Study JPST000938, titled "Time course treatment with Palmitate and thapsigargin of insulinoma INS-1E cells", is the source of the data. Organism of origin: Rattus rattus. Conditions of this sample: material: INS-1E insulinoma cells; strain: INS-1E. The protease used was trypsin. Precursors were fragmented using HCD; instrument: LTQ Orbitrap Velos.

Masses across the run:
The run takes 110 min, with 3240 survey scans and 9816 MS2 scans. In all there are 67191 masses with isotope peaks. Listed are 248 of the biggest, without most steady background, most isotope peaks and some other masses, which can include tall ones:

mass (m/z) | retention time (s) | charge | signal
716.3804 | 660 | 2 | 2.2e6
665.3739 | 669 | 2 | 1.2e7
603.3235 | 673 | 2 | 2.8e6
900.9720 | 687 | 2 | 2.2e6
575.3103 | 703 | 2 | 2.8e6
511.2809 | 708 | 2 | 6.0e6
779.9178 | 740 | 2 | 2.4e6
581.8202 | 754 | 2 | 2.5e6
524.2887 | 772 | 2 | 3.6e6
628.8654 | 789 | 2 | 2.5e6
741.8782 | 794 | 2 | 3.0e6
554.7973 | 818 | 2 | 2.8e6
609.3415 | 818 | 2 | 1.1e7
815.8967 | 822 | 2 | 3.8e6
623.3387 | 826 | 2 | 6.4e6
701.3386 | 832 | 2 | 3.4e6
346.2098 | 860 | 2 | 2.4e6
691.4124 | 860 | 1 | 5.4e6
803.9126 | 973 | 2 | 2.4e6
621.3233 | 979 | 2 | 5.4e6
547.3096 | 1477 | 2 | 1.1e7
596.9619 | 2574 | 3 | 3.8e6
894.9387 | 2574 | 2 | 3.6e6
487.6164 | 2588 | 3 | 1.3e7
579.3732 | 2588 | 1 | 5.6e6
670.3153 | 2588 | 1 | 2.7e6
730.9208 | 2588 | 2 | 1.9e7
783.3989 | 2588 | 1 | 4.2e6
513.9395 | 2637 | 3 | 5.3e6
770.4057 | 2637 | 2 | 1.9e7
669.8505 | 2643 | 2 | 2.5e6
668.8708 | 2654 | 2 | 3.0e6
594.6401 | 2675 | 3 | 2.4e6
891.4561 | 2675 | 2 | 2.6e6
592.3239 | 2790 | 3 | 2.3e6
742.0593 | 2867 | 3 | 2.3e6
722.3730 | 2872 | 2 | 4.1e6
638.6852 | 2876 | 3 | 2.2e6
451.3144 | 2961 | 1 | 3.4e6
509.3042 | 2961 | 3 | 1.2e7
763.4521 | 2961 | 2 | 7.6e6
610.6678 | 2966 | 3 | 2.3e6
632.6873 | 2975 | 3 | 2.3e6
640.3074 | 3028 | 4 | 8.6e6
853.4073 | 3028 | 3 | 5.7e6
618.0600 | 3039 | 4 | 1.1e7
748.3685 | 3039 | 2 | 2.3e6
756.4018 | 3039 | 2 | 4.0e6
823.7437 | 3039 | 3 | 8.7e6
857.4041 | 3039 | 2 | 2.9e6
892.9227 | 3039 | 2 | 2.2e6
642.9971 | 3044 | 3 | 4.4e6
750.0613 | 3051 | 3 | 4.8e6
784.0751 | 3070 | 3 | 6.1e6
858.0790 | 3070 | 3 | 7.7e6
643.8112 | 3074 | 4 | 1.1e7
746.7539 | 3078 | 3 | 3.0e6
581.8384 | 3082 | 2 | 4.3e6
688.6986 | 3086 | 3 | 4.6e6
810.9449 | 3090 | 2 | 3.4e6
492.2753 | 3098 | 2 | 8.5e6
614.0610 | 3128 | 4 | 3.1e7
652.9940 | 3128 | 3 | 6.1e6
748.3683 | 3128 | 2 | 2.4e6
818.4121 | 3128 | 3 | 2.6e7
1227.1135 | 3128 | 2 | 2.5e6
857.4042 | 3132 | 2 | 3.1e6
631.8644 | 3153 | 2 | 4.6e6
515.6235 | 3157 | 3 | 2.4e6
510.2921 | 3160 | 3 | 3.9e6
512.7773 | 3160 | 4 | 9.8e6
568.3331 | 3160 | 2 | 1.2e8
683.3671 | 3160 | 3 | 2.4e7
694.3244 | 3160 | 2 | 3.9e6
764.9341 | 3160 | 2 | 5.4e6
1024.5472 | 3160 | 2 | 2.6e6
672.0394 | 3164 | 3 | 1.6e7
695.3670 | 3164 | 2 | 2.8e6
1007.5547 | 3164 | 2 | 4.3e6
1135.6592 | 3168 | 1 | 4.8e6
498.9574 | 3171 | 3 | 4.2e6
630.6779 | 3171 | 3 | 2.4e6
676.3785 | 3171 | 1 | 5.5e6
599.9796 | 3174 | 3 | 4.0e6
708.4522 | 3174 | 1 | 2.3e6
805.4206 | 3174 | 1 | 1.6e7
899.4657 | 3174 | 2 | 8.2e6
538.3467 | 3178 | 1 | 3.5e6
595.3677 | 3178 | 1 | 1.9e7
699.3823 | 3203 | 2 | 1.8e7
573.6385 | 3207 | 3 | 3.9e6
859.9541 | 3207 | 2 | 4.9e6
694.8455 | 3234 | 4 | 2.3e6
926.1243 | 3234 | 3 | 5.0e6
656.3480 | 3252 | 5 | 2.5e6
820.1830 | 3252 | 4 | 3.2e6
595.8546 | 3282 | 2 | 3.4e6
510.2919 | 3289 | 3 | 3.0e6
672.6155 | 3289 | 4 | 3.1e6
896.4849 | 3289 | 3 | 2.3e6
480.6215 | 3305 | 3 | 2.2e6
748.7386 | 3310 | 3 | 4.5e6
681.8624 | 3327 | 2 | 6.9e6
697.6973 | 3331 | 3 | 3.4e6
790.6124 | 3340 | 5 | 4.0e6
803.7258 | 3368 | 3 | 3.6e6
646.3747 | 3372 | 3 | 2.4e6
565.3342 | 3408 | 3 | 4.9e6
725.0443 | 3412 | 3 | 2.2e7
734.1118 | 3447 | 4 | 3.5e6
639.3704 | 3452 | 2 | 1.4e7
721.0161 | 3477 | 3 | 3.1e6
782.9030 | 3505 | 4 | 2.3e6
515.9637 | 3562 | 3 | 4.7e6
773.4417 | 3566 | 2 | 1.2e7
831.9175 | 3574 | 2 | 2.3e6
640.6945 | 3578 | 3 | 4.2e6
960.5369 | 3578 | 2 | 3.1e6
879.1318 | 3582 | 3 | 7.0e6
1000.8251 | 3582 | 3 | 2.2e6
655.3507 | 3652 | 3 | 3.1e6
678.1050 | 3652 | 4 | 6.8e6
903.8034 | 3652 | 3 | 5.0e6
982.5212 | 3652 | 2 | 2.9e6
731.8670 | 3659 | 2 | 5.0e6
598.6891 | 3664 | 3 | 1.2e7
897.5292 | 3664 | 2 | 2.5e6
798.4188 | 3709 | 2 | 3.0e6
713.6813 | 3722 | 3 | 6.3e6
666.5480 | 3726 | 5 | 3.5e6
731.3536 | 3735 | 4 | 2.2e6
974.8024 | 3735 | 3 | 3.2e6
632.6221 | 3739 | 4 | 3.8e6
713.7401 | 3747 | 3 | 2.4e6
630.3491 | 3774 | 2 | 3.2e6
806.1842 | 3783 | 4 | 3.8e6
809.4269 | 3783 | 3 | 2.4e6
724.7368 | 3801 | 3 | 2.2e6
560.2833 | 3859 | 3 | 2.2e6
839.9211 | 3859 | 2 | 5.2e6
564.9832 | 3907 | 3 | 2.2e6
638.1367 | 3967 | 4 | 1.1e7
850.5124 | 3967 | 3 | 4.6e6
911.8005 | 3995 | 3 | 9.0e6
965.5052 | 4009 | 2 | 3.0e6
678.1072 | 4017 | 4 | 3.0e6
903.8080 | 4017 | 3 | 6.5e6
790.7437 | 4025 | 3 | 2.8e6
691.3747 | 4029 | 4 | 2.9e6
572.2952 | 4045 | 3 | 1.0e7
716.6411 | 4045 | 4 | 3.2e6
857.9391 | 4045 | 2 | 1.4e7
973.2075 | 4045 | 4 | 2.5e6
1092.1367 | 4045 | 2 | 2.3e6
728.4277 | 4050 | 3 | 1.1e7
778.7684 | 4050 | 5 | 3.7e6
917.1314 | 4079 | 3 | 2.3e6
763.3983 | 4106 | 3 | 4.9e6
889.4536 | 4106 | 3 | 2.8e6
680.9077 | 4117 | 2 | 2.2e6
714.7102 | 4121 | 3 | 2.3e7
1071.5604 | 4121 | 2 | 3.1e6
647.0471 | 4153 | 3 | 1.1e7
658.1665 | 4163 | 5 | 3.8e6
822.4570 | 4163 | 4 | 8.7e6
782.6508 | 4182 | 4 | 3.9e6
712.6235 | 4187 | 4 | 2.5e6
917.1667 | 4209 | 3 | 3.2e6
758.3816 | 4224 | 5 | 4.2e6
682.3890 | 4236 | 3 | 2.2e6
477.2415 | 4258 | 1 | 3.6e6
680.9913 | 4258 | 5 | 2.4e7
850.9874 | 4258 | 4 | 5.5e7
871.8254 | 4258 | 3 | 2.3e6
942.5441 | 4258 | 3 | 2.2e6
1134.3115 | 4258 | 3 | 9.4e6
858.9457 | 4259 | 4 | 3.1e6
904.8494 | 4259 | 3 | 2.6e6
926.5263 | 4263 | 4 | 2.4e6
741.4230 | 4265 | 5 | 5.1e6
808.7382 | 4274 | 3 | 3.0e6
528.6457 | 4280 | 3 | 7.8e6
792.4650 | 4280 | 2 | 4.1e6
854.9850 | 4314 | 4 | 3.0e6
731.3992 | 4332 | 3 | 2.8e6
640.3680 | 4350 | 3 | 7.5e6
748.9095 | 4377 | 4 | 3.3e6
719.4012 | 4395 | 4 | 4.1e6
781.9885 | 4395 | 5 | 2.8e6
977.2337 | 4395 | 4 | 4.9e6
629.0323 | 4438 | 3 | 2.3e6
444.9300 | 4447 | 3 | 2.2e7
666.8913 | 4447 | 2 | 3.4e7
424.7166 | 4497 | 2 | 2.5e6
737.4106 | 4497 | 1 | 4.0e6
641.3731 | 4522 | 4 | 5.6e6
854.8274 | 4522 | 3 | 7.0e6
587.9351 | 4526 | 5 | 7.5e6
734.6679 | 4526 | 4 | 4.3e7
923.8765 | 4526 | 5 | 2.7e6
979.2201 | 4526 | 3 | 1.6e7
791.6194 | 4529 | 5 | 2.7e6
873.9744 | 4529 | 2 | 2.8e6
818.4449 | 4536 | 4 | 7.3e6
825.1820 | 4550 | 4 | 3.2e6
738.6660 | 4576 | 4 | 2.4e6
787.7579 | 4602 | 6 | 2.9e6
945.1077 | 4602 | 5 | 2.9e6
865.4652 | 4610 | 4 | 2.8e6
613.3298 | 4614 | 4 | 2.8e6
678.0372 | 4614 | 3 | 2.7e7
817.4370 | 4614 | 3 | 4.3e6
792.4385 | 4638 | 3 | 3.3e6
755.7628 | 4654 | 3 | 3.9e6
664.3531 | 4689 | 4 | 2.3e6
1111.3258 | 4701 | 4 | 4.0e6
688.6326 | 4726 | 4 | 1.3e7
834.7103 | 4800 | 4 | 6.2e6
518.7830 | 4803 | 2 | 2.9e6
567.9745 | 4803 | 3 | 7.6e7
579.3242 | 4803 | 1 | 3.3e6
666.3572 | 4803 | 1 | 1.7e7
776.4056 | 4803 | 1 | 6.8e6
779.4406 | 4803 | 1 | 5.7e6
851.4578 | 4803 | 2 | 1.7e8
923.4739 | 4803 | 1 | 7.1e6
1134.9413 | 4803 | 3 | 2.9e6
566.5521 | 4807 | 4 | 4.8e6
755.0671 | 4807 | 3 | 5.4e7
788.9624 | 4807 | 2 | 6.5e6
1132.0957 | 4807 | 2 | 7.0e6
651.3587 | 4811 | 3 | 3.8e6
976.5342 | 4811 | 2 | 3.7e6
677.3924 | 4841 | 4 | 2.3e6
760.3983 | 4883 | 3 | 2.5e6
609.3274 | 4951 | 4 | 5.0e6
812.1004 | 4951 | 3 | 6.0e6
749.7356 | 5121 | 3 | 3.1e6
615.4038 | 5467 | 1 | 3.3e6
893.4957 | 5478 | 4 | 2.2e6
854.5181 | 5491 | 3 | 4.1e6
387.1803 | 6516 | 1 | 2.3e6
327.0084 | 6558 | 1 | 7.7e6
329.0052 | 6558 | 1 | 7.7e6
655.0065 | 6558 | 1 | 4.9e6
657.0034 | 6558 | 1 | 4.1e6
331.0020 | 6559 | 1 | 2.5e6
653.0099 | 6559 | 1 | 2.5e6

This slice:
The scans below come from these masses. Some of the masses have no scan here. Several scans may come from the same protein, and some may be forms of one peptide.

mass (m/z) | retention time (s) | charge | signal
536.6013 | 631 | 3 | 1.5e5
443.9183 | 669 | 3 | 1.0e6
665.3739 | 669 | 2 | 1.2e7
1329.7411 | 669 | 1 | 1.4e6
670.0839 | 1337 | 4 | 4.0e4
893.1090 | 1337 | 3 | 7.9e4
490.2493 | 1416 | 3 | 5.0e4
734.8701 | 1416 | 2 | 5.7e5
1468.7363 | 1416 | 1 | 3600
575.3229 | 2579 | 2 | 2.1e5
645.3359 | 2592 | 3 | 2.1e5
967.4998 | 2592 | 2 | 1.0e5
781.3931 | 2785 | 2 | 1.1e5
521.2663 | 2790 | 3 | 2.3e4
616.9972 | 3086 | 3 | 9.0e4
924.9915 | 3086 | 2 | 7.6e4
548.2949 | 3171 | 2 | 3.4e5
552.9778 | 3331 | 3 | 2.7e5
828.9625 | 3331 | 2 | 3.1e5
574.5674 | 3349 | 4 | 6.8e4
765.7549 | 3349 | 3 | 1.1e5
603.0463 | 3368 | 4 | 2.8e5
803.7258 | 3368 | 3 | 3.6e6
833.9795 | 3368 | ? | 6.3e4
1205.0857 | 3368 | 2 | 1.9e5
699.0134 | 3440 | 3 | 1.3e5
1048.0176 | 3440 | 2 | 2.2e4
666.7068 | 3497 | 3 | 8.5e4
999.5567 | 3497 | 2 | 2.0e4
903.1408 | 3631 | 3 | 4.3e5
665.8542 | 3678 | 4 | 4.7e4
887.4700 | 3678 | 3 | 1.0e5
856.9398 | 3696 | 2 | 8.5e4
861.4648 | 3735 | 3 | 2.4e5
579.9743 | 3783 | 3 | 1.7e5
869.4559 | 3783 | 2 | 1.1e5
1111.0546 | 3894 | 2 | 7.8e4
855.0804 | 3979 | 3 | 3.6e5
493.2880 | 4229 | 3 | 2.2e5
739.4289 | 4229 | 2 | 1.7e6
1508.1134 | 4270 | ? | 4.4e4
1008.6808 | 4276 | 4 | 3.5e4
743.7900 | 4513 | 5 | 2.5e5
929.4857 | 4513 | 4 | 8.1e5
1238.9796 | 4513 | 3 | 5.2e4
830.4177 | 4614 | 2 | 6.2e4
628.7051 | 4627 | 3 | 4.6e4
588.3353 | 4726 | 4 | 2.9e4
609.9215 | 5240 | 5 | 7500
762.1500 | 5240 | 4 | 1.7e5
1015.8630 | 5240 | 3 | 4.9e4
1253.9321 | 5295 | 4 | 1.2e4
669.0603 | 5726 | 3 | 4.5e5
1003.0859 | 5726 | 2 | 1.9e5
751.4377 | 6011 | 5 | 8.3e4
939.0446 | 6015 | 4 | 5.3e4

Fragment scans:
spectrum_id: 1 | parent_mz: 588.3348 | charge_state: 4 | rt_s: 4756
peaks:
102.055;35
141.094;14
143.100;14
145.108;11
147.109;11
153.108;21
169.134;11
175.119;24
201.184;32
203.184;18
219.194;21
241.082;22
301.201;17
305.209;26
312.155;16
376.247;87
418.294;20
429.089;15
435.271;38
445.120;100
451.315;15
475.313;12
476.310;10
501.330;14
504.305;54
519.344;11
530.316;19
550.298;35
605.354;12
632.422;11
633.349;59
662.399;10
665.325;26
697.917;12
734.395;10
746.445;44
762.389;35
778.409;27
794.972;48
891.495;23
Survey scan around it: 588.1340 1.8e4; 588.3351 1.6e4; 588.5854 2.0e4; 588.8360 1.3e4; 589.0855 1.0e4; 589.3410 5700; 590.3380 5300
Peak assignments: y1+ 175.119, y3+ 435.271, y4+ 550.298, y5+ 665.325, y6+ 778.409, y7+ 891.495, y8++ 662.399, y9++ 697.917, y10++ 746.445, y11++ 794.972, y11+++ 530.316, b1+ 376.247, b2+ 504.305, b3+ 633.349, b4+ 762.389, a2+ 476.310, a3+ 605.354, a4+ 734.395, E immonium 102.055, intact tag 305.209
ID: (itraq8)-AQEEPPAK(itraq8)LLDDLFR (0.99)

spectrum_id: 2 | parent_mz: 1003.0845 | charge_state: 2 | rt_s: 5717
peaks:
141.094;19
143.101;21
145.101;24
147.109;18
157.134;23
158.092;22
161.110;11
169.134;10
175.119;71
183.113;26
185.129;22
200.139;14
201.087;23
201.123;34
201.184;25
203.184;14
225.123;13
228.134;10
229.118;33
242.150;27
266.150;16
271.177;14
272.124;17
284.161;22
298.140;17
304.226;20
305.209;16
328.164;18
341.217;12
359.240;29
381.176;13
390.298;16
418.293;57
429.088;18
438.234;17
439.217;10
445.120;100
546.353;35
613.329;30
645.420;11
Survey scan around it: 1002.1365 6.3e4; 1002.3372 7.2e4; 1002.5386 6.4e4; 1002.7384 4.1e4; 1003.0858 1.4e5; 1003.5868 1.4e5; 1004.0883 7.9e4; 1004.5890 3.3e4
Peak assignments: y1+ 175.119, y3+ 359.240, b1+ 418.293, b2+ 546.353, b3+ 645.420, y1-NH3+ 158.092, y2-NH3+ 271.177, a1+ 390.298, int. AEA 272.124, int. QVI 341.217, intact tag 305.209
ID: (itraq8)-IQVIDISM(ox)ILAEAIR (0.90)

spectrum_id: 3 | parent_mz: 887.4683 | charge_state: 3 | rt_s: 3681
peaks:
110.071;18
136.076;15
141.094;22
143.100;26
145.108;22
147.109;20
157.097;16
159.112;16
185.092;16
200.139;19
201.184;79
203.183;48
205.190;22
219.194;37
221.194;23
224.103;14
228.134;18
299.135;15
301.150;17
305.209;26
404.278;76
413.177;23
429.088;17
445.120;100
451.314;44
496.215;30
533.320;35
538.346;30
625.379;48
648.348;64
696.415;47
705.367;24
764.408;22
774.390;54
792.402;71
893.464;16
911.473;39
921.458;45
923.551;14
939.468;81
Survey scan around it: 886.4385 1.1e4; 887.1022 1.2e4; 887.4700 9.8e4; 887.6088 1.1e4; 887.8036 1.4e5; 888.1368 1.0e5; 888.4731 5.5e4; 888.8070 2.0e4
Peak assignments: y1+ 451.314, y2+ 538.346, y3+ 625.379, y4+ 696.415, b1+ 404.278, b2+ 533.320, b3+ 648.348, b4+ 705.367, b5+ 792.402, b6+ 939.468, b5-H2O+ 774.390, b6-H2O+ 921.458, a5+ 764.408, a6+ 911.473, int. PS-CO 157.097, int. PS 185.092, int. NL-CO 200.139, int. NL 228.134, int. PSGG 299.135, int. SVN 301.150, int. PSGGN 413.177, intact tag 305.209
ID: (itraq8)-VEDGSFPSGGNTVSVNLASSK(itraq8) (0.99)

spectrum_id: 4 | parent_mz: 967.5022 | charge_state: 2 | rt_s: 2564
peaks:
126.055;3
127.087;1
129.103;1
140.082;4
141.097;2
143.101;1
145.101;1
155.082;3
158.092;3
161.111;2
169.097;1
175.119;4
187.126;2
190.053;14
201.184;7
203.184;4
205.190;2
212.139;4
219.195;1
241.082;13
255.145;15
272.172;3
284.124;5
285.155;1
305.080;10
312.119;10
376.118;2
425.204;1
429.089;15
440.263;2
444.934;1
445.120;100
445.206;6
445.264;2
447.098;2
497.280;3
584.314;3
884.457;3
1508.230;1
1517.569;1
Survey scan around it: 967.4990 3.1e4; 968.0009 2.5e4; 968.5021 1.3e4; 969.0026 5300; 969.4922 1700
Peak assignments: y1+ 175.119, y2+ 272.172, y4+ 440.263, y5+ 497.280, y6+ 584.314, y10+ 884.457, b1+ 190.053, b2+ 305.080, b3+ 376.118, y1-NH3+ 158.092, y2-NH3+ 255.145, b2-CH4SO+ 241.082, b3-CH4SO+ 312.119, b4-CH4SO+ 425.204
ID: (ac)-M(ox)DALEK(itraq8)GAATSGPAPR (0.99)

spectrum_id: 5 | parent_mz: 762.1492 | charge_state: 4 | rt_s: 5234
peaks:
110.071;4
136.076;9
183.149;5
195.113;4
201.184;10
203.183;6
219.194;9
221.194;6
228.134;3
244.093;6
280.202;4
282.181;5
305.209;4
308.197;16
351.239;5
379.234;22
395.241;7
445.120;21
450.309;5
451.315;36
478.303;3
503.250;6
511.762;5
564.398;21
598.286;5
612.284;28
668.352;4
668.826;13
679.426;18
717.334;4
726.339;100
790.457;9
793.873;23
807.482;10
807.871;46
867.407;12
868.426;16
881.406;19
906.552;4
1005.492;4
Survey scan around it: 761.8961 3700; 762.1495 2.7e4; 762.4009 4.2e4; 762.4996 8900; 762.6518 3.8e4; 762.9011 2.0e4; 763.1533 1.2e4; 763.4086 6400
Peak assignments: y1+ 451.315, y2+ 564.398, y3+ 679.426, y4+ 807.482, y5+ 906.552, b3+ 668.352, b5+ 868.426, b6+ 1005.492, b6++ 503.250, b7++ 612.284, b8++ 668.826, b9++ 726.339, b10++ 807.871, b11++ 881.406, y4-NH3+ 790.457, y4-H2O++ 395.241, b9-H2O++ 717.334, int. PP 195.113, int. VQ 228.134, int. QD 244.093, int. PLA 282.181, int. PPL 308.197, int. PPLA 379.234, int. PPLAV 478.303, H immonium 110.071, Y immonium 136.076, intact tag 305.209
ID: (itraq8)-FSEAEHW(diox)LDYFPPLAVQDLK(itraq8) (0.90)

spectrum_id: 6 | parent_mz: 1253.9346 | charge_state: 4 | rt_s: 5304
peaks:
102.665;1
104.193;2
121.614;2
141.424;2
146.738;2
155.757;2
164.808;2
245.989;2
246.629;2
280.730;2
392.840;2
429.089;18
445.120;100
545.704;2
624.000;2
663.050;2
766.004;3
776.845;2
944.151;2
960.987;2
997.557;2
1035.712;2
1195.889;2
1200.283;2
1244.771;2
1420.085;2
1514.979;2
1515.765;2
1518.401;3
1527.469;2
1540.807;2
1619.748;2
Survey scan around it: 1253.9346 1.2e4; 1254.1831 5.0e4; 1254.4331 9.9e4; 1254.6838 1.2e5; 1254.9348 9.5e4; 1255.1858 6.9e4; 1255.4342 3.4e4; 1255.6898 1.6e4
Peak assignments: -
ID: none found

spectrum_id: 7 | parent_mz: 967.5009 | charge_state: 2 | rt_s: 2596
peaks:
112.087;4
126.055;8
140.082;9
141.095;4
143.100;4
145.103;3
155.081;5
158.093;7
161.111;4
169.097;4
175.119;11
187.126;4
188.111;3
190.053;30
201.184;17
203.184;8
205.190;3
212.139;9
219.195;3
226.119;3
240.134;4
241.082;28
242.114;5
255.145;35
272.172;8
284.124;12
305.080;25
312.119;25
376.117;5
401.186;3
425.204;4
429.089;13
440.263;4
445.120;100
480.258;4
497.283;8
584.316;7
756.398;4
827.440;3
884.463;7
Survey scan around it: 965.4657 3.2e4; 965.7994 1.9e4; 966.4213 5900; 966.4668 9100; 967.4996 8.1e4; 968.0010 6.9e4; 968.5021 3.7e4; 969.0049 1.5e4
The same precursor as scan 4. Shared peaks include scan 4's b2+, b3+, y1+, y2+, y4+, y5+, y6+ and y10+.
Peak assignments: y1+ 175.119, y2+ 272.172, y4+ 440.263, y5+ 497.283, y6+ 584.316, y8+ 756.398, y9+ 827.440, y10+ 884.463, b1+ 190.053, b2+ 305.080, b3+ 376.117, y1-NH3+ 158.093, y2-NH3+ 255.145, y5-NH3+ 480.258, b2-CH4SO+ 241.082, b3-CH4SO+ 312.119, b4-CH4SO+ 425.204, int. GPA 226.119, int. SGP 242.114, R-NH3 immonium 112.087
ID: (ac)-M(ox)DALEK(itraq8)GAATSGPAPR (0.99)

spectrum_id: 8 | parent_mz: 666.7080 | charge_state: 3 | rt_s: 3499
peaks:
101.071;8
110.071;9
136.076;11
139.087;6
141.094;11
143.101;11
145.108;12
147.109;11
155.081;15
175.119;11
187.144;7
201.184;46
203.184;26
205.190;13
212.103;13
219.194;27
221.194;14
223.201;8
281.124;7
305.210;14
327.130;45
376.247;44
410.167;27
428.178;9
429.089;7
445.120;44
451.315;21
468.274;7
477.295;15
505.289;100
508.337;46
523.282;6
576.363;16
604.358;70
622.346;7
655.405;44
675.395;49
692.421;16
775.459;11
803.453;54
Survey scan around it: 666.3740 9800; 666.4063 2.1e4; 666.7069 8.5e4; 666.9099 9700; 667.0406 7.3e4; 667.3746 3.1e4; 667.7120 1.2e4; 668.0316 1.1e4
Peak assignments: y1+ 451.315, y2+ 508.337, y3+ 655.405, b1+ 376.247, b2+ 505.289, b3+ 604.358, b4+ 675.395, b5+ 803.453, a2+ 477.295, a3+ 576.363, a5+ 775.459, int. PG 155.081, int. PGG 212.103, int. PGGD 327.130, int. PGGDT 428.178, Q immonium 101.071, intact tag 305.210
ID: (itraq8)-AEVAQPGGDTIFGK(itraq8) (0.99)

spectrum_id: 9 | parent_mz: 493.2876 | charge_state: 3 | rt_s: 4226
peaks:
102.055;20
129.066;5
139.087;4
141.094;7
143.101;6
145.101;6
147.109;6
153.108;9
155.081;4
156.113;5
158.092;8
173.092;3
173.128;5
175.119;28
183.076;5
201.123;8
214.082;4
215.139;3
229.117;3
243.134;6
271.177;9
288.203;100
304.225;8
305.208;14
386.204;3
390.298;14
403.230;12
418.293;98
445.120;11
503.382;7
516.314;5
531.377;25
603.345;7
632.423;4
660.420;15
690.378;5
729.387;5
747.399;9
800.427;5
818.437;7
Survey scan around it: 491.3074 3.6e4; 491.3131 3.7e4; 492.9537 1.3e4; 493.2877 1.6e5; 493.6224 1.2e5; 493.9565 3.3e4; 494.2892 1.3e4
Peak assignments: y1+ 175.119, y2+ 288.203, y3+ 403.230, y4+ 516.314, y5+ 603.345, y6+ 690.378, y7+ 747.399, y8+ 818.437, b1+ 418.293, b2+ 531.377, b3+ 660.420, y1-NH3+ 158.092, y2-NH3+ 271.177, y3-NH3+ 386.204, y7-H2O+ 729.387, y8-H2O+ 800.427, a1+ 390.298, a2+ 503.382, a3+ 632.423, int. AG 129.066, int. SL-CO 173.128, int. SL 201.123, int. LE-CO 215.139, int. LD 229.117, int. LE 243.134, E immonium 102.055, intact tag 305.208
ID: (itraq8)-LLEAGSSLDLR (0.99)

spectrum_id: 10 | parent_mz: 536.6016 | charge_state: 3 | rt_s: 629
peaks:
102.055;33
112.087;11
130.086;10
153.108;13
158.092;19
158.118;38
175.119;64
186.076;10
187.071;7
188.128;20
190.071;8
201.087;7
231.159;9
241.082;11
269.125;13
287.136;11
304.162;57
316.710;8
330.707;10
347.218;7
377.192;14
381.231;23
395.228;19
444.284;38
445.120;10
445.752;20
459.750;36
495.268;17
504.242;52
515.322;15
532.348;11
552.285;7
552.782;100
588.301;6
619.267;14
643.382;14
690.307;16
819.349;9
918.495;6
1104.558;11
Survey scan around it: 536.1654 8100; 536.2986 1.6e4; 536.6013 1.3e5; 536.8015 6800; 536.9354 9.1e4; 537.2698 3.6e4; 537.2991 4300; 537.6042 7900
Peak assignments: y1+ 175.119, y2+ 304.162, y4+ 504.242, y5+ 619.267, y6+ 690.307, y7+ 819.349, b1++ 231.159, b2+ 532.348, b3++ 330.707, b4++ 395.228, b5+ 918.495, b5++ 459.750, b6++ 495.268, b7+ 1104.558, b7++ 552.782, b8++ 588.301, y1-NH3+ 158.092, y2-NH3+ 287.136, b2-NH3+ 515.322, b3-NH3+ 643.382, int. AD 187.071, int. EA 201.087, E immonium 102.055, R-NH3 immonium 112.087
ID: (itraq8)-RAQEEADAEER (0.99)

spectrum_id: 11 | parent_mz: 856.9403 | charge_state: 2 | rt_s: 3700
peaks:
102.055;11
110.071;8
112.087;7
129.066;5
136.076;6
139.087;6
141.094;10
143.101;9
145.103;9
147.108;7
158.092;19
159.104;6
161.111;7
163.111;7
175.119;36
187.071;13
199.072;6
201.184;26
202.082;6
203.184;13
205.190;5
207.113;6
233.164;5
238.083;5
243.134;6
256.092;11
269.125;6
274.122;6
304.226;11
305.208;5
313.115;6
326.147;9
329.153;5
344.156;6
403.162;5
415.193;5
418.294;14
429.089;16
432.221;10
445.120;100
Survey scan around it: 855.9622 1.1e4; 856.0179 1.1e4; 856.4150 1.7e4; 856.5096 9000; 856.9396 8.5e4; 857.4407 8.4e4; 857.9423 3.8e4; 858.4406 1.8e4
Peak assignments: y1+ 175.119, y4+ 432.221, b1+ 418.294, y1-NH3+ 158.092, y3-NH3+ 344.156, y4-NH3+ 415.193, E immonium 102.055, R-NH3 immonium 112.087, intact tag 305.208
ID: (itraq8)-LEGSFLGGSEAGER (0.60) or another sequence or form (0.40)

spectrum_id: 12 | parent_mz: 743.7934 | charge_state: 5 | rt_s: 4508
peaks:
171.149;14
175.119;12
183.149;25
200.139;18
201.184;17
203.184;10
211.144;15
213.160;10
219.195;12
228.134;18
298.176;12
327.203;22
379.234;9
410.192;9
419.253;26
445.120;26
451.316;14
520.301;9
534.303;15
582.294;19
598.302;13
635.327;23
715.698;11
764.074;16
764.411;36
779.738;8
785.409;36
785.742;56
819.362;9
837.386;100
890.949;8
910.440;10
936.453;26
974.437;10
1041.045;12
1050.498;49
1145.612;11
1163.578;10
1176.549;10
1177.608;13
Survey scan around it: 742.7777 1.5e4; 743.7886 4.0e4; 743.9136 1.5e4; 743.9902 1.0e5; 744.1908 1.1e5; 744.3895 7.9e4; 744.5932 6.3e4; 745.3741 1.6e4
Peak assignments: y1+ 175.119, y4+ 598.302, y7+ 974.437, y17++ 1177.608, y17+++ 785.409, b1+ 419.253, b2+ 520.301, b3+ 635.327, b5+ 837.386, b6+ 936.453, b7+ 1050.498, b8+ 1163.578, y4-CH4SO+ 534.303, y7-CH4SO+ 910.440, y9-CH4SO+ 1176.549, y17-CH4SO++ 1145.612, int. PL-CO 183.149, int. NL-CO 200.139, int. PL 211.144, int. LV 213.160, int. NL 228.134, int. PLS 298.176, int. VNL 327.203, y17+++ iso1 785.742
ID: (itraq8)-NTDSDVNLVVPLSVIK(itraq8)GDHEFNDYM(ox)IR (0.90)

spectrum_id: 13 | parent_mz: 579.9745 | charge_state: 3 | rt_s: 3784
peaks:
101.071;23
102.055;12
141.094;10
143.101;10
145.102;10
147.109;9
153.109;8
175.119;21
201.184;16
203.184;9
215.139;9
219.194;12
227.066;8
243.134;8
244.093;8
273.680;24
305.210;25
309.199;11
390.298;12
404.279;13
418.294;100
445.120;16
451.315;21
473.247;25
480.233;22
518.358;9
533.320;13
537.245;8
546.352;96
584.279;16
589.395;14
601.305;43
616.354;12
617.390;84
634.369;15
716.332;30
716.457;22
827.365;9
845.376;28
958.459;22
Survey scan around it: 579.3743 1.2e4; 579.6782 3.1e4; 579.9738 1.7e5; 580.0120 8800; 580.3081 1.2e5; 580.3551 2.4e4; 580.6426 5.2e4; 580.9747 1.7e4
Peak assignments: y1+ 175.119, y4+ 537.245, b1+ 418.294, b2+ 546.352, b3+ 617.390, b4+ 716.457, y4-CH4SO+ 473.247, y5-CH4SO+ 601.305, y6-CH4SO+ 716.332, y7-CH4SO+ 845.376, y8-CH4SO+ 958.459, a1+ 390.298, a2+ 518.358, a3+ 589.395, int. LE-CO 215.139, int. LE 243.134, int. DQ 244.093, Q immonium 101.071, E immonium 102.055, intact tag 305.210
ID: (itraq8)-IQAVLEDQSQM(ox)R (0.99)

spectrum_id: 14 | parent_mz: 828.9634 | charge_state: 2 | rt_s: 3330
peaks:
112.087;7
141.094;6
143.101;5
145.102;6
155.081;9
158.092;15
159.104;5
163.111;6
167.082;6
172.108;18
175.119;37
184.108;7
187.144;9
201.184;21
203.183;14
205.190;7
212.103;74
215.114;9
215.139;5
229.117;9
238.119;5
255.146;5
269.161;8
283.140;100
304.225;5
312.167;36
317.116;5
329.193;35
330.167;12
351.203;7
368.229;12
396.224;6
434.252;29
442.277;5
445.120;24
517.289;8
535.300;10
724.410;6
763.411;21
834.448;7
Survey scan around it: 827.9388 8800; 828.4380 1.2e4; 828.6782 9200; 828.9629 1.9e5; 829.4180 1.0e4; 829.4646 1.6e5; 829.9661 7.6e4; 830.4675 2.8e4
Peak assignments: y1+ 175.119, y3+ 329.193, y4+ 442.277, y7+ 724.410, b1+ 434.252, b2+ 535.300, b4+ 763.411, b5+ 834.448, y1-NH3+ 158.092, y2-NH3+ 215.114, y3-NH3+ 312.167, b2-H2O+ 517.289, int. PNA 283.140, int. TID 330.167, int. PNAI 396.224, R-NH3 immonium 112.087
ID: (itraq8)-ETIDAVPNAIPGR (0.99)

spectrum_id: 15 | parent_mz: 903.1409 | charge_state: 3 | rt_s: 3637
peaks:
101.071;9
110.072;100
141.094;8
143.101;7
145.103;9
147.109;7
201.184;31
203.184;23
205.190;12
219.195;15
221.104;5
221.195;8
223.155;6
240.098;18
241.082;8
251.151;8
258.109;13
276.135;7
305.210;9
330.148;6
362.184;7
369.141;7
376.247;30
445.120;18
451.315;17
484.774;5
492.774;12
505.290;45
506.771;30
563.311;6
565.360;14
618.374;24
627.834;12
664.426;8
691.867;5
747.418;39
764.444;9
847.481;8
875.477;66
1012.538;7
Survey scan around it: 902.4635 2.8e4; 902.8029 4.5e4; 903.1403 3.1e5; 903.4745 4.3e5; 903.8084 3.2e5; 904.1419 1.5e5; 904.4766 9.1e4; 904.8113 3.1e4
Peak assignments: y1+ 451.315, y2+ 565.360, y3+ 664.426, b1+ 376.247, b2+ 505.290, b3+ 618.374, b4+ 747.418, b5+ 875.477, b6+ 1012.538, b6++ 506.771, b7++ 563.311, b8++ 627.834, b9++ 691.867, a5+ 847.481, int. HL-CO 223.155, int. EQ-H2O 240.098, int. HL 251.151, int. EQ 258.109, int. FQ 276.135, Q immonium 101.071, H immonium 110.072, intact tag 305.210
ID: (itraq8)-AELEQHLEQEQEFQVNK(itraq8) (0.99)

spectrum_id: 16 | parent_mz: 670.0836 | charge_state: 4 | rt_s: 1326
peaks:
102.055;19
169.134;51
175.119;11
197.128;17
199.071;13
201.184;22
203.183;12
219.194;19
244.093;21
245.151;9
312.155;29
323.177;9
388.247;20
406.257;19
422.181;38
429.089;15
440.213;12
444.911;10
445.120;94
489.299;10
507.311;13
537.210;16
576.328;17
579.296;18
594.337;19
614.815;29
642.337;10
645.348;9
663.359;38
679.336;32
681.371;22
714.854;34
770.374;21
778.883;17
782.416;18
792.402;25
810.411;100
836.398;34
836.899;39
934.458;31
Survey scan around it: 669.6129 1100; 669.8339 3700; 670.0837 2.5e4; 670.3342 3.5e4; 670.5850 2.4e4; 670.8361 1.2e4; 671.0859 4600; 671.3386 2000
Peak assignments: y1+ 175.119, y3+ 422.181, y4+ 537.210, y7++ 579.296, y8++ 614.815, y9++ 679.336, y10++ 714.854, y11++ 778.883, y12++ 836.398, y14++ 934.458, b1+ 406.257, b2+ 507.311, b3+ 594.337, b4+ 681.371, b5+ 810.411, y11-NH3++ 770.374, b2-H2O+ 489.299, b3-H2O+ 576.328, b4-H2O+ 663.359, b5-H2O+ 792.402, a5+ 782.416, int. PV-CO 169.134, int. PV 197.128, int. DQ 244.093, int. PVD 312.155, int. PVDQ 440.213, E immonium 102.055, y12++ iso1 836.899
ID: (itraq8)-TTSSEPVDQAEATSK(itraq8)DC(cam)SR (0.99)

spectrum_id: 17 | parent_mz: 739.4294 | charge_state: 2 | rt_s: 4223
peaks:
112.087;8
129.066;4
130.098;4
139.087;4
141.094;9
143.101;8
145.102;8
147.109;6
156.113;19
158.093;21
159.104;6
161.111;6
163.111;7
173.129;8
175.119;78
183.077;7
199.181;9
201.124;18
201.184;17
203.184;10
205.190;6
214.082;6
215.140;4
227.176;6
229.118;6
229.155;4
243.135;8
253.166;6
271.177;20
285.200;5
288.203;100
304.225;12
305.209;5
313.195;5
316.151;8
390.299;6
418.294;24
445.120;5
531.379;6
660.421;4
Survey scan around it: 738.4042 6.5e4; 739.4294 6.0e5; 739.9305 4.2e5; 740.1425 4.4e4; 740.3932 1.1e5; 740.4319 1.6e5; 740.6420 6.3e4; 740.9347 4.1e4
The same neutral mass as scan 9, in a different charge state and at about the same time. The peaks in common include that scan's b1+, b2+, b3+, y1+ and y2+.
Peak assignments: y1+ 175.119, y2+ 288.203, b1+ 418.294, b2+ 531.379, b3+ 660.421, y1-NH3+ 158.093, y2-NH3+ 271.177, a1+ 390.299, int. AG 129.066, int. SL-CO 173.129, int. SL 201.124, int. LE-CO 215.140, int. LD 229.118, int. LE 243.135, int. SLD 316.151, R-NH3 immonium 112.087, intact tag 305.209
ID: (itraq8)-LLEAGSSLDLR (0.99)

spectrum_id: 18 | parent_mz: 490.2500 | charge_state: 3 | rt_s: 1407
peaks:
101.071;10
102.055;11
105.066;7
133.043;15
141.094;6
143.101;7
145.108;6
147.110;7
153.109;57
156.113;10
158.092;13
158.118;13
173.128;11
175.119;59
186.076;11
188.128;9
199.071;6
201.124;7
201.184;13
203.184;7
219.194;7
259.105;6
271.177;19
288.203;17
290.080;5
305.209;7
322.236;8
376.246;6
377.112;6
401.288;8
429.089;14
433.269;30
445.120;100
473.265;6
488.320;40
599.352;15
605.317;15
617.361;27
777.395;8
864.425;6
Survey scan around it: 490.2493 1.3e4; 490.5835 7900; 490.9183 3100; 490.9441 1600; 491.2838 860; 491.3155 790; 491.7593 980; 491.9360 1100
Peak assignments: y1+ 175.119, y2+ 288.203, y3+ 401.288, y4+ 488.320, y5+ 617.361, y6+ 777.395, y7+ 864.425, b1+ 433.269, b3+ 605.317, y1-NH3+ 158.092, y2-NH3+ 271.177, y5-H2O+ 599.352, b2-NH3+ 473.265, int. SI-CO 173.128, int. SI 201.124, int. C(cam)E 290.080, int. SC(cam)E 377.112, Q immonium 101.071, E immonium 102.055, C(cam) immonium 133.043, intact tag 305.209
ID: (itraq8)-QGDSC(cam)ESIIR (0.99)

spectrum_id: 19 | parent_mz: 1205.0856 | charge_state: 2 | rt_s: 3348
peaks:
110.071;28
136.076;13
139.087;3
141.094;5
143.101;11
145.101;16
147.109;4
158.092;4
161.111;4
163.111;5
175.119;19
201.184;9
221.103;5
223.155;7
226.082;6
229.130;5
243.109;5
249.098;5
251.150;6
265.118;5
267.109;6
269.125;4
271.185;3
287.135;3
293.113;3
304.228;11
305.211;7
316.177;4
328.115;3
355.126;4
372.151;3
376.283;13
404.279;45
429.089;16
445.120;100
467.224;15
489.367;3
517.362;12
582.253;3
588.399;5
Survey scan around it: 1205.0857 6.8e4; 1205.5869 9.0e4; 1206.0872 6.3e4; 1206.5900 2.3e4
Peak assignments: y1+ 175.119, y3+ 467.224, y4+ 582.253, b1+ 404.279, b2+ 517.362, b3+ 588.399, y1-NH3+ 158.092, y2-NH3+ 287.135, a1+ 376.283, a2+ 489.367, int. NQE 372.151, H immonium 110.071, Y immonium 136.076, intact tag 305.211
ID: (itraq8)-VLAVNQENEHLM(ox)EDYER (0.90)

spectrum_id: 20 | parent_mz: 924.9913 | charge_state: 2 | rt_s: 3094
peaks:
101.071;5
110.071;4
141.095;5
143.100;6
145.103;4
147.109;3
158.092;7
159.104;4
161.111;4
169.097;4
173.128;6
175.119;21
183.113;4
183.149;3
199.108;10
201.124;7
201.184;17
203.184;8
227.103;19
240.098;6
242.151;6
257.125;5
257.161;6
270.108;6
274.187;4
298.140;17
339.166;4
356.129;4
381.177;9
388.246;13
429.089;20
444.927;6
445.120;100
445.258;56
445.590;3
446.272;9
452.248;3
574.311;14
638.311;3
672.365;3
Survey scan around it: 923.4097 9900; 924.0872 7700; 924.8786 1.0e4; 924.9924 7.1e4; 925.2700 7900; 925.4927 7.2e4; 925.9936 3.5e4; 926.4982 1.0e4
Peak assignments: y1+ 175.119, y2+ 274.187, y4+ 446.272, y6+ 672.365, b1+ 452.248, b3+ 638.311, y1-NH3+ 158.092, y2-NH3+ 257.161, b3-CH4SO+ 574.311, Q immonium 101.071
ID: (itraq8)-M(ox)ADLQQVAPEATVR (0.90)

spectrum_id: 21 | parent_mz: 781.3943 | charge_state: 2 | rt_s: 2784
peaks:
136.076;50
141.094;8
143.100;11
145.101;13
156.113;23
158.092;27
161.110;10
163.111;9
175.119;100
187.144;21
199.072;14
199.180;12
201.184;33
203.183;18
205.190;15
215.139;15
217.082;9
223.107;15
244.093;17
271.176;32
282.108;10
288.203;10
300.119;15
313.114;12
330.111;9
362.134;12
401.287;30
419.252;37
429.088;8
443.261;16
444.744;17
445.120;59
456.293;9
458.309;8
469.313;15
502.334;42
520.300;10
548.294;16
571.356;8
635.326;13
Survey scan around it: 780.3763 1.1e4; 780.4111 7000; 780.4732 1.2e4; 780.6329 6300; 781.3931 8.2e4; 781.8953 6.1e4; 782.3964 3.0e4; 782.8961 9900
Peak assignments: y1+ 175.119, y2+ 288.203, y3+ 401.287, y4+ 502.334, b1+ 419.252, b2+ 548.294, b3+ 635.326, y1-NH3+ 158.092, y2-NH3+ 271.176, a2+ 520.300, int. TL-CO 187.144, int. ES-H2O 199.072, int. TL 215.139, int. ES 217.082, Y immonium 136.076
ID: (itraq8)-NESYM(ox)DTLIR (0.99)

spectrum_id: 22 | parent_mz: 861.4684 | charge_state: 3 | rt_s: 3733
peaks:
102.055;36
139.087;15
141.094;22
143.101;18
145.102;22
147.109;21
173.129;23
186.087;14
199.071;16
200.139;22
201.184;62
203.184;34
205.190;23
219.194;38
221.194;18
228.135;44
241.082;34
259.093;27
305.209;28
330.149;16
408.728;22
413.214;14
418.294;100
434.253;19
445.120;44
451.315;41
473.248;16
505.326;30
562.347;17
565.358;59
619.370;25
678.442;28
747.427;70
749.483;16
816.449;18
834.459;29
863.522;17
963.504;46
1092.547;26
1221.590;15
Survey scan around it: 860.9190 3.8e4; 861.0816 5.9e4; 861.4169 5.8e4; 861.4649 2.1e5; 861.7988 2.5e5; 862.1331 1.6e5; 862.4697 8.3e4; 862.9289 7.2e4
Peak assignments: y1+ 451.315, y2+ 565.358, y3+ 678.442, y4+ 749.483, y5+ 863.522, b1+ 418.294, b2+ 505.326, b3+ 562.347, b4+ 619.370, b5+ 747.427, b6+ 834.459, b7+ 963.504, b8+ 1092.547, b9+ 1221.590, b6-H2O+ 816.449, int. GQ 186.087, int. IN-CO 200.139, int. IN 228.135, int. EE-H2O 241.082, int. EE 259.093, int. NLNA 413.214, E immonium 102.055, intact tag 305.209
ID: (itraq8)-LSGGQSEEEASINLNAINK(itraq8) (0.99)

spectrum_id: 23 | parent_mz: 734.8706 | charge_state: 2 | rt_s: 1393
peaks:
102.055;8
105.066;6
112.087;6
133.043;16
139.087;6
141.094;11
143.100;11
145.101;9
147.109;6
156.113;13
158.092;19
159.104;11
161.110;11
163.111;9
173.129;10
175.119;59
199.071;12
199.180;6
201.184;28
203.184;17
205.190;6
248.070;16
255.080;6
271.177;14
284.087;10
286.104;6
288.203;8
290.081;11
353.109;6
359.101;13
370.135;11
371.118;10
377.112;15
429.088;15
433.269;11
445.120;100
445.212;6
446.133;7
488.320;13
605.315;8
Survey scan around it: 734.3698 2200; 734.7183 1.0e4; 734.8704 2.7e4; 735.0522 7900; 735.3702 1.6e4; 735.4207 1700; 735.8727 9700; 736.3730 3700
The same neutral mass as scan 18, in a different charge state and at about the same time. Shared peaks include that scan's b1+, b3+, y1+, y2+ and y4+.
Peak assignments: y1+ 175.119, y2+ 288.203, y4+ 488.320, b1+ 433.269, b3+ 605.315, y1-NH3+ 158.092, y2-NH3+ 271.177, int. SC(cam)E-H2O 359.101, int. SC(cam)E 377.112, E immonium 102.055, R-NH3 immonium 112.087, C(cam) immonium 133.043
ID: (itraq8)-QGDSC(cam)ESIIR (0.99)

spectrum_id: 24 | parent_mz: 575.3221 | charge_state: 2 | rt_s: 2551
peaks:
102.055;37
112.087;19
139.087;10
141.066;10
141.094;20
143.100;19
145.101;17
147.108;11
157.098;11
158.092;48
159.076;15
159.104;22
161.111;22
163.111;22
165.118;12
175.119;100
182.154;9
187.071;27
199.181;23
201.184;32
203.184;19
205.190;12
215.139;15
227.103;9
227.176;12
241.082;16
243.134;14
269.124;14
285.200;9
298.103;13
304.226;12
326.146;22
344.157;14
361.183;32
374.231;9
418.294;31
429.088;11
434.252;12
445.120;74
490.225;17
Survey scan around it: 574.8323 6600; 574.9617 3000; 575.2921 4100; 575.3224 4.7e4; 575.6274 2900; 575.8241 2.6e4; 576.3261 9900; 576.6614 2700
Peak assignments: y1+ 175.119, y3+ 361.183, y4+ 490.225, b1+ 418.294, y1-NH3+ 158.092, y3-NH3+ 344.157, E immonium 102.055, R-NH3 immonium 112.087
ID: (itraq8)-LLEEGER (0.99)

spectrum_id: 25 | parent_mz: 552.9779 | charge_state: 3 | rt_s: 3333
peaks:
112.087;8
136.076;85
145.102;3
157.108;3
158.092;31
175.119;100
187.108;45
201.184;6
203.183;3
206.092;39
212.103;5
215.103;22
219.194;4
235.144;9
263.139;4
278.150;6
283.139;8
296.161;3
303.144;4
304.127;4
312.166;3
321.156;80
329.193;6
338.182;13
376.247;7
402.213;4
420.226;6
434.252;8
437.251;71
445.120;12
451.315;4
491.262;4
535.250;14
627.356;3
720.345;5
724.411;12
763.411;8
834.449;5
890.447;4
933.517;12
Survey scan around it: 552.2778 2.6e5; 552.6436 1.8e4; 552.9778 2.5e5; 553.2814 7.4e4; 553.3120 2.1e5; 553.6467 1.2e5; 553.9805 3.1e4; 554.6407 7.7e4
The same neutral mass as scan 14, at another charge and at about the same time. Shared peaks include that scan's b1+, b4+, b5+, y1+, y3+ and y7+.
Peak assignments: y1+ 175.119, y3+ 329.193, y6+ 627.356, y7+ 724.411, b1+ 434.252, b4+ 763.411, b5+ 834.449, b6+ 933.517, y1-H2O+ 157.108, y1-NH3+ 158.092, y3-NH3+ 312.166, int. PNA 283.139, R-NH3 immonium 112.087
ID: (itraq8)-ETIDAVPNAIPGR (0.99)

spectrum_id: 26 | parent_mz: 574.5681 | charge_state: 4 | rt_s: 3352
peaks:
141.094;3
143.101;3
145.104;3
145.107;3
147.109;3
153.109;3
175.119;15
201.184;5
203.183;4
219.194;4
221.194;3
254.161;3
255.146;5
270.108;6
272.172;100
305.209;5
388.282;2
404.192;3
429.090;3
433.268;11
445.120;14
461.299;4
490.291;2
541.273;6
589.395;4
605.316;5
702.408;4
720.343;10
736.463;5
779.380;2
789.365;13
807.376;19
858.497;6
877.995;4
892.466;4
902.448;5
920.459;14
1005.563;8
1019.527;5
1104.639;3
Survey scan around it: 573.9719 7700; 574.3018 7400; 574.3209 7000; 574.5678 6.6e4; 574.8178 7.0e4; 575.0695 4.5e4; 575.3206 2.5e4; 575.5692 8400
Peak assignments: y1+ 175.119, y2+ 272.172, y5+ 541.273, b1+ 433.268, b2+ 490.291, b3+ 605.316, b4+ 720.343, b5+ 807.376, b6+ 920.459, b7+ 1019.527, b11++ 877.995, y2-H2O+ 254.161, y2-NH3+ 255.146, b5-H2O+ 789.365, b6-H2O+ 902.448, a5+ 779.380, a6+ 892.466, int. PGD 270.108, int. GVK(itraq8) 589.395, int. K(itraq8)PGD 702.408, int. FGVK(itraq8) 736.463, intact tag 305.209
ID: (itraq8)-QGDDSLVFGVK(itraq8)PGDPR (0.99)

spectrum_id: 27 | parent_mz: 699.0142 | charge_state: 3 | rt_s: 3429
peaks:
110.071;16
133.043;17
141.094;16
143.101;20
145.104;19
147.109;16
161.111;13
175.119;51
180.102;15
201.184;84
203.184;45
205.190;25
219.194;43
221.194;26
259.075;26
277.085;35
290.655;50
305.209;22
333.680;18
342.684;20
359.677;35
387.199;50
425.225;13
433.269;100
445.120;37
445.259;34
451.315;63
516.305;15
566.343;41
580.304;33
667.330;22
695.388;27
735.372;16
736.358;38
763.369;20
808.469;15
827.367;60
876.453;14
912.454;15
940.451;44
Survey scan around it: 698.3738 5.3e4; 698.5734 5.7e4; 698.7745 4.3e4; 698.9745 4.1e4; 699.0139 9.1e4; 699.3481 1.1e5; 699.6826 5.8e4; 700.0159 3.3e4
Peak assignments: y1+ 451.315, y2+ 566.343, y3+ 695.388, y4+ 808.469, b1+ 433.269, b2+ 580.304, b3+ 667.330, b4+ 827.367, b5+ 940.451, b2-CH4SO+ 516.305, b4-CH4SO+ 763.369, b5-CH4SO+ 876.453, a5+ 912.454, C(cam) immonium 133.043, intact tag 305.209
ID: (itraq8)-QM(ox)SC(cam)LM(ox)EALEDK(itraq8) (0.99)

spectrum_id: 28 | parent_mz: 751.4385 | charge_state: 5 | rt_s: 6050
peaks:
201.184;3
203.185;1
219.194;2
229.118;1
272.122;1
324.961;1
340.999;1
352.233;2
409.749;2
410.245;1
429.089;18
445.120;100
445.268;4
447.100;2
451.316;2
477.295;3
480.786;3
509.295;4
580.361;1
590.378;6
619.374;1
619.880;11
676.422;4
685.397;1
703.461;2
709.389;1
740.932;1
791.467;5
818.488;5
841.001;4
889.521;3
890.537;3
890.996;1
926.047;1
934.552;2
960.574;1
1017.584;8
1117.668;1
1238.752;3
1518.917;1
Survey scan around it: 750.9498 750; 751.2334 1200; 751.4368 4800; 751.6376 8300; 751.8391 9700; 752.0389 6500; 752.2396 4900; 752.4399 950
Peak assignments: y1+ 451.316, y2+ 580.361, y5+ 1238.752, y5++ 619.880, y6++ 676.422, y8++ 791.467, y9++ 841.001, y10++ 890.537, y11++ 926.047, b2+ 477.295, b3+ 590.378, b4+ 703.461, b5+ 818.488, b6+ 889.521, b7+ 960.574, b8+ 1017.584, int. AEA 272.122
ID: (itraq8)-TALLDAAGVASLLTTAEAVVTEIPK(itraq8)EEK(itraq8) (0.99)

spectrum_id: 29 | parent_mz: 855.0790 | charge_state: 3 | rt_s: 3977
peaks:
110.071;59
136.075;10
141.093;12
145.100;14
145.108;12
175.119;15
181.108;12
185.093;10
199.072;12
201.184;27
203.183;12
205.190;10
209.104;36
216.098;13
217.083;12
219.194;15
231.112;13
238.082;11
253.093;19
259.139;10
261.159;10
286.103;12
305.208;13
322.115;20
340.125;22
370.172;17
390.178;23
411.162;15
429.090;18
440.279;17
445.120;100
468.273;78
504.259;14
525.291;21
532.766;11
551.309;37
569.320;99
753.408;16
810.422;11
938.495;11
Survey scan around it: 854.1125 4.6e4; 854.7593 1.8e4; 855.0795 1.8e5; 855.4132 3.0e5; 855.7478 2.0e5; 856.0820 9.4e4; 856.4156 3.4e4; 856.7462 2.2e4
Peak assignments: y3+ 390.178, b1+ 468.273, b2+ 569.320, b4+ 753.408, b5+ 810.422, b6+ 938.495, b2-H2O+ 551.309, a1+ 440.279, int. HA-CO 181.108, int. PS 185.093, int. SE-H2O 199.072, int. HA 209.104, int. QS 216.098, int. SE 217.083, int. N(deam)H 253.093, int. LF 261.159, int. SN(deam)H-H2O 322.115, int. SN(deam)H 340.125, int. PSGQ 370.172, int. SN(deam)HA 411.162, H immonium 110.071, Y immonium 136.075, intact tag 305.208
ID: (itraq8)-YTPSGQSGAAASESLFISN(deam)HAY (0.80) or another sequence or form (0.20)

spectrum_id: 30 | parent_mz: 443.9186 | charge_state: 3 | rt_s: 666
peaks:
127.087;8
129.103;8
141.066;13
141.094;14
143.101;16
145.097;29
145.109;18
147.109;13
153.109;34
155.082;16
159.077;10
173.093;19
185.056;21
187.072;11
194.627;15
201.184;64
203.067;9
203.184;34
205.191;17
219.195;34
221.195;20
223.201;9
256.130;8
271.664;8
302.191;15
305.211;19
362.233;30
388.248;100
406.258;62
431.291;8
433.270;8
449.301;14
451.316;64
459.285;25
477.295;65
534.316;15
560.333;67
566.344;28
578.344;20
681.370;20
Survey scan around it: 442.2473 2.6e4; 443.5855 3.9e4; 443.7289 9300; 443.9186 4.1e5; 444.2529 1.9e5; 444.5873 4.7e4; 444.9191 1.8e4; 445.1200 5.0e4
Peak assignments: y1+ 451.316, y2+ 566.344, y3+ 681.370, b1+ 406.258, b2+ 477.295, b3+ 578.344, b2-H2O+ 459.285, b3-H2O+ 560.333, a2+ 449.301, intact tag 305.211
ID: (itraq8)-TATADDK(itraq8) (0.99)

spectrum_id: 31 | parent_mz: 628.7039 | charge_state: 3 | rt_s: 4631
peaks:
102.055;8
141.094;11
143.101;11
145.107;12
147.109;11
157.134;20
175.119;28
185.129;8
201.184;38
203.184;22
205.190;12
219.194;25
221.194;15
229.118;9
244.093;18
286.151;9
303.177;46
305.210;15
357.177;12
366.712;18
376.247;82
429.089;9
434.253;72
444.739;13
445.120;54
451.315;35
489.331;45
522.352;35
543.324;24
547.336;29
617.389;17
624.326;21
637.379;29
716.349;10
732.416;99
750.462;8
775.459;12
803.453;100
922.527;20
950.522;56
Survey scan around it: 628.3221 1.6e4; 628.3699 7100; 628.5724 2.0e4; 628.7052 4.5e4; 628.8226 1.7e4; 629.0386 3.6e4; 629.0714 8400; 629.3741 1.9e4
Peak assignments: y1+ 451.315, y2+ 522.352, y3+ 637.379, y4+ 750.462, b1+ 376.247, b2+ 489.331, b3+ 617.389, b4+ 732.416, b5+ 803.453, b6+ 950.522, a5+ 775.459, a6+ 922.527, int. LA-CO 157.134, int. LA 185.129, int. ID 229.118, int. QD 244.093, int. LQD 357.177, intact tag 305.210
ID: (itraq8)-ALQDAFLAIDAK(itraq8) (0.99)

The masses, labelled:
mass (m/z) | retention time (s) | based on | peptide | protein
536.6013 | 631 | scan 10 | (itraq8)-RAQEEADAEER | Vgf
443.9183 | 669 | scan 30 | (itraq8)-TATADDK(itraq8) | Btf3
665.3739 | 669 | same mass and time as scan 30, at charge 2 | (itraq8)-TATADDK(itraq8) | Btf3
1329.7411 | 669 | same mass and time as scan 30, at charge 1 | (itraq8)-TATADDK(itraq8) | Btf3
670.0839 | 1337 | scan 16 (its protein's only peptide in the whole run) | (itraq8)-TTSSEPVDQAEATSK(itraq8)DC(cam)SR | Wtap (rests on one peptide)
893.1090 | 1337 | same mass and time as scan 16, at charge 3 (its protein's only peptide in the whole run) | (itraq8)-TTSSEPVDQAEATSK(itraq8)DC(cam)SR | Wtap (rests on one peptide)
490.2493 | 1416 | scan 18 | (itraq8)-QGDSC(cam)ESIIR | Lars1
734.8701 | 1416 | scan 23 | (itraq8)-QGDSC(cam)ESIIR | Lars1
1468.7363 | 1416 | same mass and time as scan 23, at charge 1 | (itraq8)-QGDSC(cam)ESIIR | Lars1
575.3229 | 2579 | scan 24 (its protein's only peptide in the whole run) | (itraq8)-LLEEGER | Gcc1 (rests on one peptide)
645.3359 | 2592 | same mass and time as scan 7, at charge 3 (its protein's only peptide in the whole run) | (ac)-M(ox)DALEK(itraq8)GAATSGPAPR | Cmas (rests on one peptide)
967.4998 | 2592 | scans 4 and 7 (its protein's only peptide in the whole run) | (ac)-M(ox)DALEK(itraq8)GAATSGPAPR | Cmas (rests on one peptide)
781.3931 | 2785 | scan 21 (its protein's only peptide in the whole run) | (itraq8)-NESYM(ox)DTLIR | Gucy2c (rests on one peptide)
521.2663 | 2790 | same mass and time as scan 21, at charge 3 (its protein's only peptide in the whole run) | (itraq8)-NESYM(ox)DTLIR | Gucy2c (rests on one peptide)
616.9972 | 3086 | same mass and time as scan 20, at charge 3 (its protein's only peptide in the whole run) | (itraq8)-M(ox)ADLQQVAPEATVR | Dipk1b (rests on one peptide)
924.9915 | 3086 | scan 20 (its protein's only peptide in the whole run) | (itraq8)-M(ox)ADLQQVAPEATVR | Dipk1b (rests on one peptide)
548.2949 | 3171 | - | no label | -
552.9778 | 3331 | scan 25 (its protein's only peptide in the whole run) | (itraq8)-ETIDAVPNAIPGR | Zfp207 (rests on one peptide)
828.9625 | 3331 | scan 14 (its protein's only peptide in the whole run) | (itraq8)-ETIDAVPNAIPGR | Zfp207 (rests on one peptide)
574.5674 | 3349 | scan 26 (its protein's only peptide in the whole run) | (itraq8)-QGDDSLVFGVK(itraq8)PGDPR | Polr1b (rests on one peptide)
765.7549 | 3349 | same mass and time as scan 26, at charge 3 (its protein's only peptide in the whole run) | (itraq8)-QGDDSLVFGVK(itraq8)PGDPR | Polr1b (rests on one peptide)
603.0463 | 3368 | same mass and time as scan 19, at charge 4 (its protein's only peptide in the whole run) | (itraq8)-VLAVNQENEHLM(ox)EDYER | Actn4 (rests on one peptide)
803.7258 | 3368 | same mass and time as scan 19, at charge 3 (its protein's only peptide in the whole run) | (itraq8)-VLAVNQENEHLM(ox)EDYER | Actn4 (rests on one peptide)
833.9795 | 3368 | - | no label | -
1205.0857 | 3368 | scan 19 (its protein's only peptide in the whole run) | (itraq8)-VLAVNQENEHLM(ox)EDYER | Actn4 (rests on one peptide)
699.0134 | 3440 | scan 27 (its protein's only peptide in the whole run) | (itraq8)-QM(ox)SC(cam)LM(ox)EALEDK(itraq8) | Glg1 (rests on one peptide)
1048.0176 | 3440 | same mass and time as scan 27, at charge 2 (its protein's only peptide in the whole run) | (itraq8)-QM(ox)SC(cam)LM(ox)EALEDK(itraq8) | Glg1 (rests on one peptide)
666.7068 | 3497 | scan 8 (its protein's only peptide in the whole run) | (itraq8)-AEVAQPGGDTIFGK(itraq8) | Hint1l2 (rests on one peptide)
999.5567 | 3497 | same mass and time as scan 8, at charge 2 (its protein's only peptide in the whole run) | (itraq8)-AEVAQPGGDTIFGK(itraq8) | Hint1l2 (rests on one peptide)
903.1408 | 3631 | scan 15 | (itraq8)-AELEQHLEQEQEFQVNK(itraq8) | Ccdc6
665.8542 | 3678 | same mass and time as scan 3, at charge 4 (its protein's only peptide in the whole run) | (itraq8)-VEDGSFPSGGNTVSVNLASSK(itraq8) | Enah (rests on one peptide)
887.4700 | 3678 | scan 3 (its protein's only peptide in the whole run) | (itraq8)-VEDGSFPSGGNTVSVNLASSK(itraq8) | Enah (rests on one peptide)
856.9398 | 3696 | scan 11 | (itraq8)-LEGSFLGGSEAGER (uncertain) | Vgf, if the peptide is right
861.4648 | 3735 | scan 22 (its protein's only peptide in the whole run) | (itraq8)-LSGGQSEEEASINLNAINK(itraq8) | Aldoa (rests on one peptide)
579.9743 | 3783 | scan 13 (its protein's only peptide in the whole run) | (itraq8)-IQAVLEDQSQM(ox)R | Smg6 (rests on one peptide)
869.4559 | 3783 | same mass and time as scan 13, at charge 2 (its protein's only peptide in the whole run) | (itraq8)-IQAVLEDQSQM(ox)R | Smg6 (rests on one peptide)
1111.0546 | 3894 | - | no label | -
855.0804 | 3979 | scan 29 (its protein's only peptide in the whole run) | (itraq8)-YTPSGQSGAAASESLFISN(deam)HAY (uncertain) | Aldoa, if the peptide is right (rests on one peptide)
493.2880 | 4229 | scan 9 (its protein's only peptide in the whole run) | (itraq8)-LLEAGSSLDLR | Zdhhc13 (rests on one peptide)
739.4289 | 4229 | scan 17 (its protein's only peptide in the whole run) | (itraq8)-LLEAGSSLDLR | Zdhhc13 (rests on one peptide)
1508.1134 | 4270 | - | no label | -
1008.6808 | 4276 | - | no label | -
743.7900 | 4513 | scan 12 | (itraq8)-NTDSDVNLVVPLSVIK(itraq8)GDHEFNDYM(ox)IR | Cmtr1
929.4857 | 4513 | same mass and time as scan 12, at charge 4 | (itraq8)-NTDSDVNLVVPLSVIK(itraq8)GDHEFNDYM(ox)IR | Cmtr1
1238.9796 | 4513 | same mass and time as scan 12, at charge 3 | (itraq8)-NTDSDVNLVVPLSVIK(itraq8)GDHEFNDYM(ox)IR | Cmtr1
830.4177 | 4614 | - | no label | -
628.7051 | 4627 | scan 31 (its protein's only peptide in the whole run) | (itraq8)-ALQDAFLAIDAK(itraq8) | Ppm1g (rests on one peptide)
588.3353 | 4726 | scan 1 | (itraq8)-AQEEPPAK(itraq8)LLDDLFR | Acin1
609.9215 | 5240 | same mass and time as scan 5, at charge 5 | (itraq8)-FSEAEHW(diox)LDYFPPLAVQDLK(itraq8) | Lars1
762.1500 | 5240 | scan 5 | (itraq8)-FSEAEHW(diox)LDYFPPLAVQDLK(itraq8) | Lars1
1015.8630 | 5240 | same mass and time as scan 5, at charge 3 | (itraq8)-FSEAEHW(diox)LDYFPPLAVQDLK(itraq8) | Lars1
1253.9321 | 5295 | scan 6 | no label | -
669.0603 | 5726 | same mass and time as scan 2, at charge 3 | (itraq8)-IQVIDISM(ox)ILAEAIR | Prps1 (or a close relative)
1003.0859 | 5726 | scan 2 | (itraq8)-IQVIDISM(ox)ILAEAIR | Prps1 (or a close relative)
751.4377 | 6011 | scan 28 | (itraq8)-TALLDAAGVASLLTTAEAVVTEIPK(itraq8)EEK(itraq8) | Hspd1
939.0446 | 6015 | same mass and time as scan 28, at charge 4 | (itraq8)-TALLDAAGVASLLTTAEAVVTEIPK(itraq8)EEK(itraq8) | Hspd1

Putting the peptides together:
- Scans 5, 18 and 23: 2 peptides of Leucine--tRNA ligase, cytoplasmic (Lars1, Q5PPJ6, Rattus norvegicus). These scans cover residues 176-195 and 1091-1100 of its 1178 residues.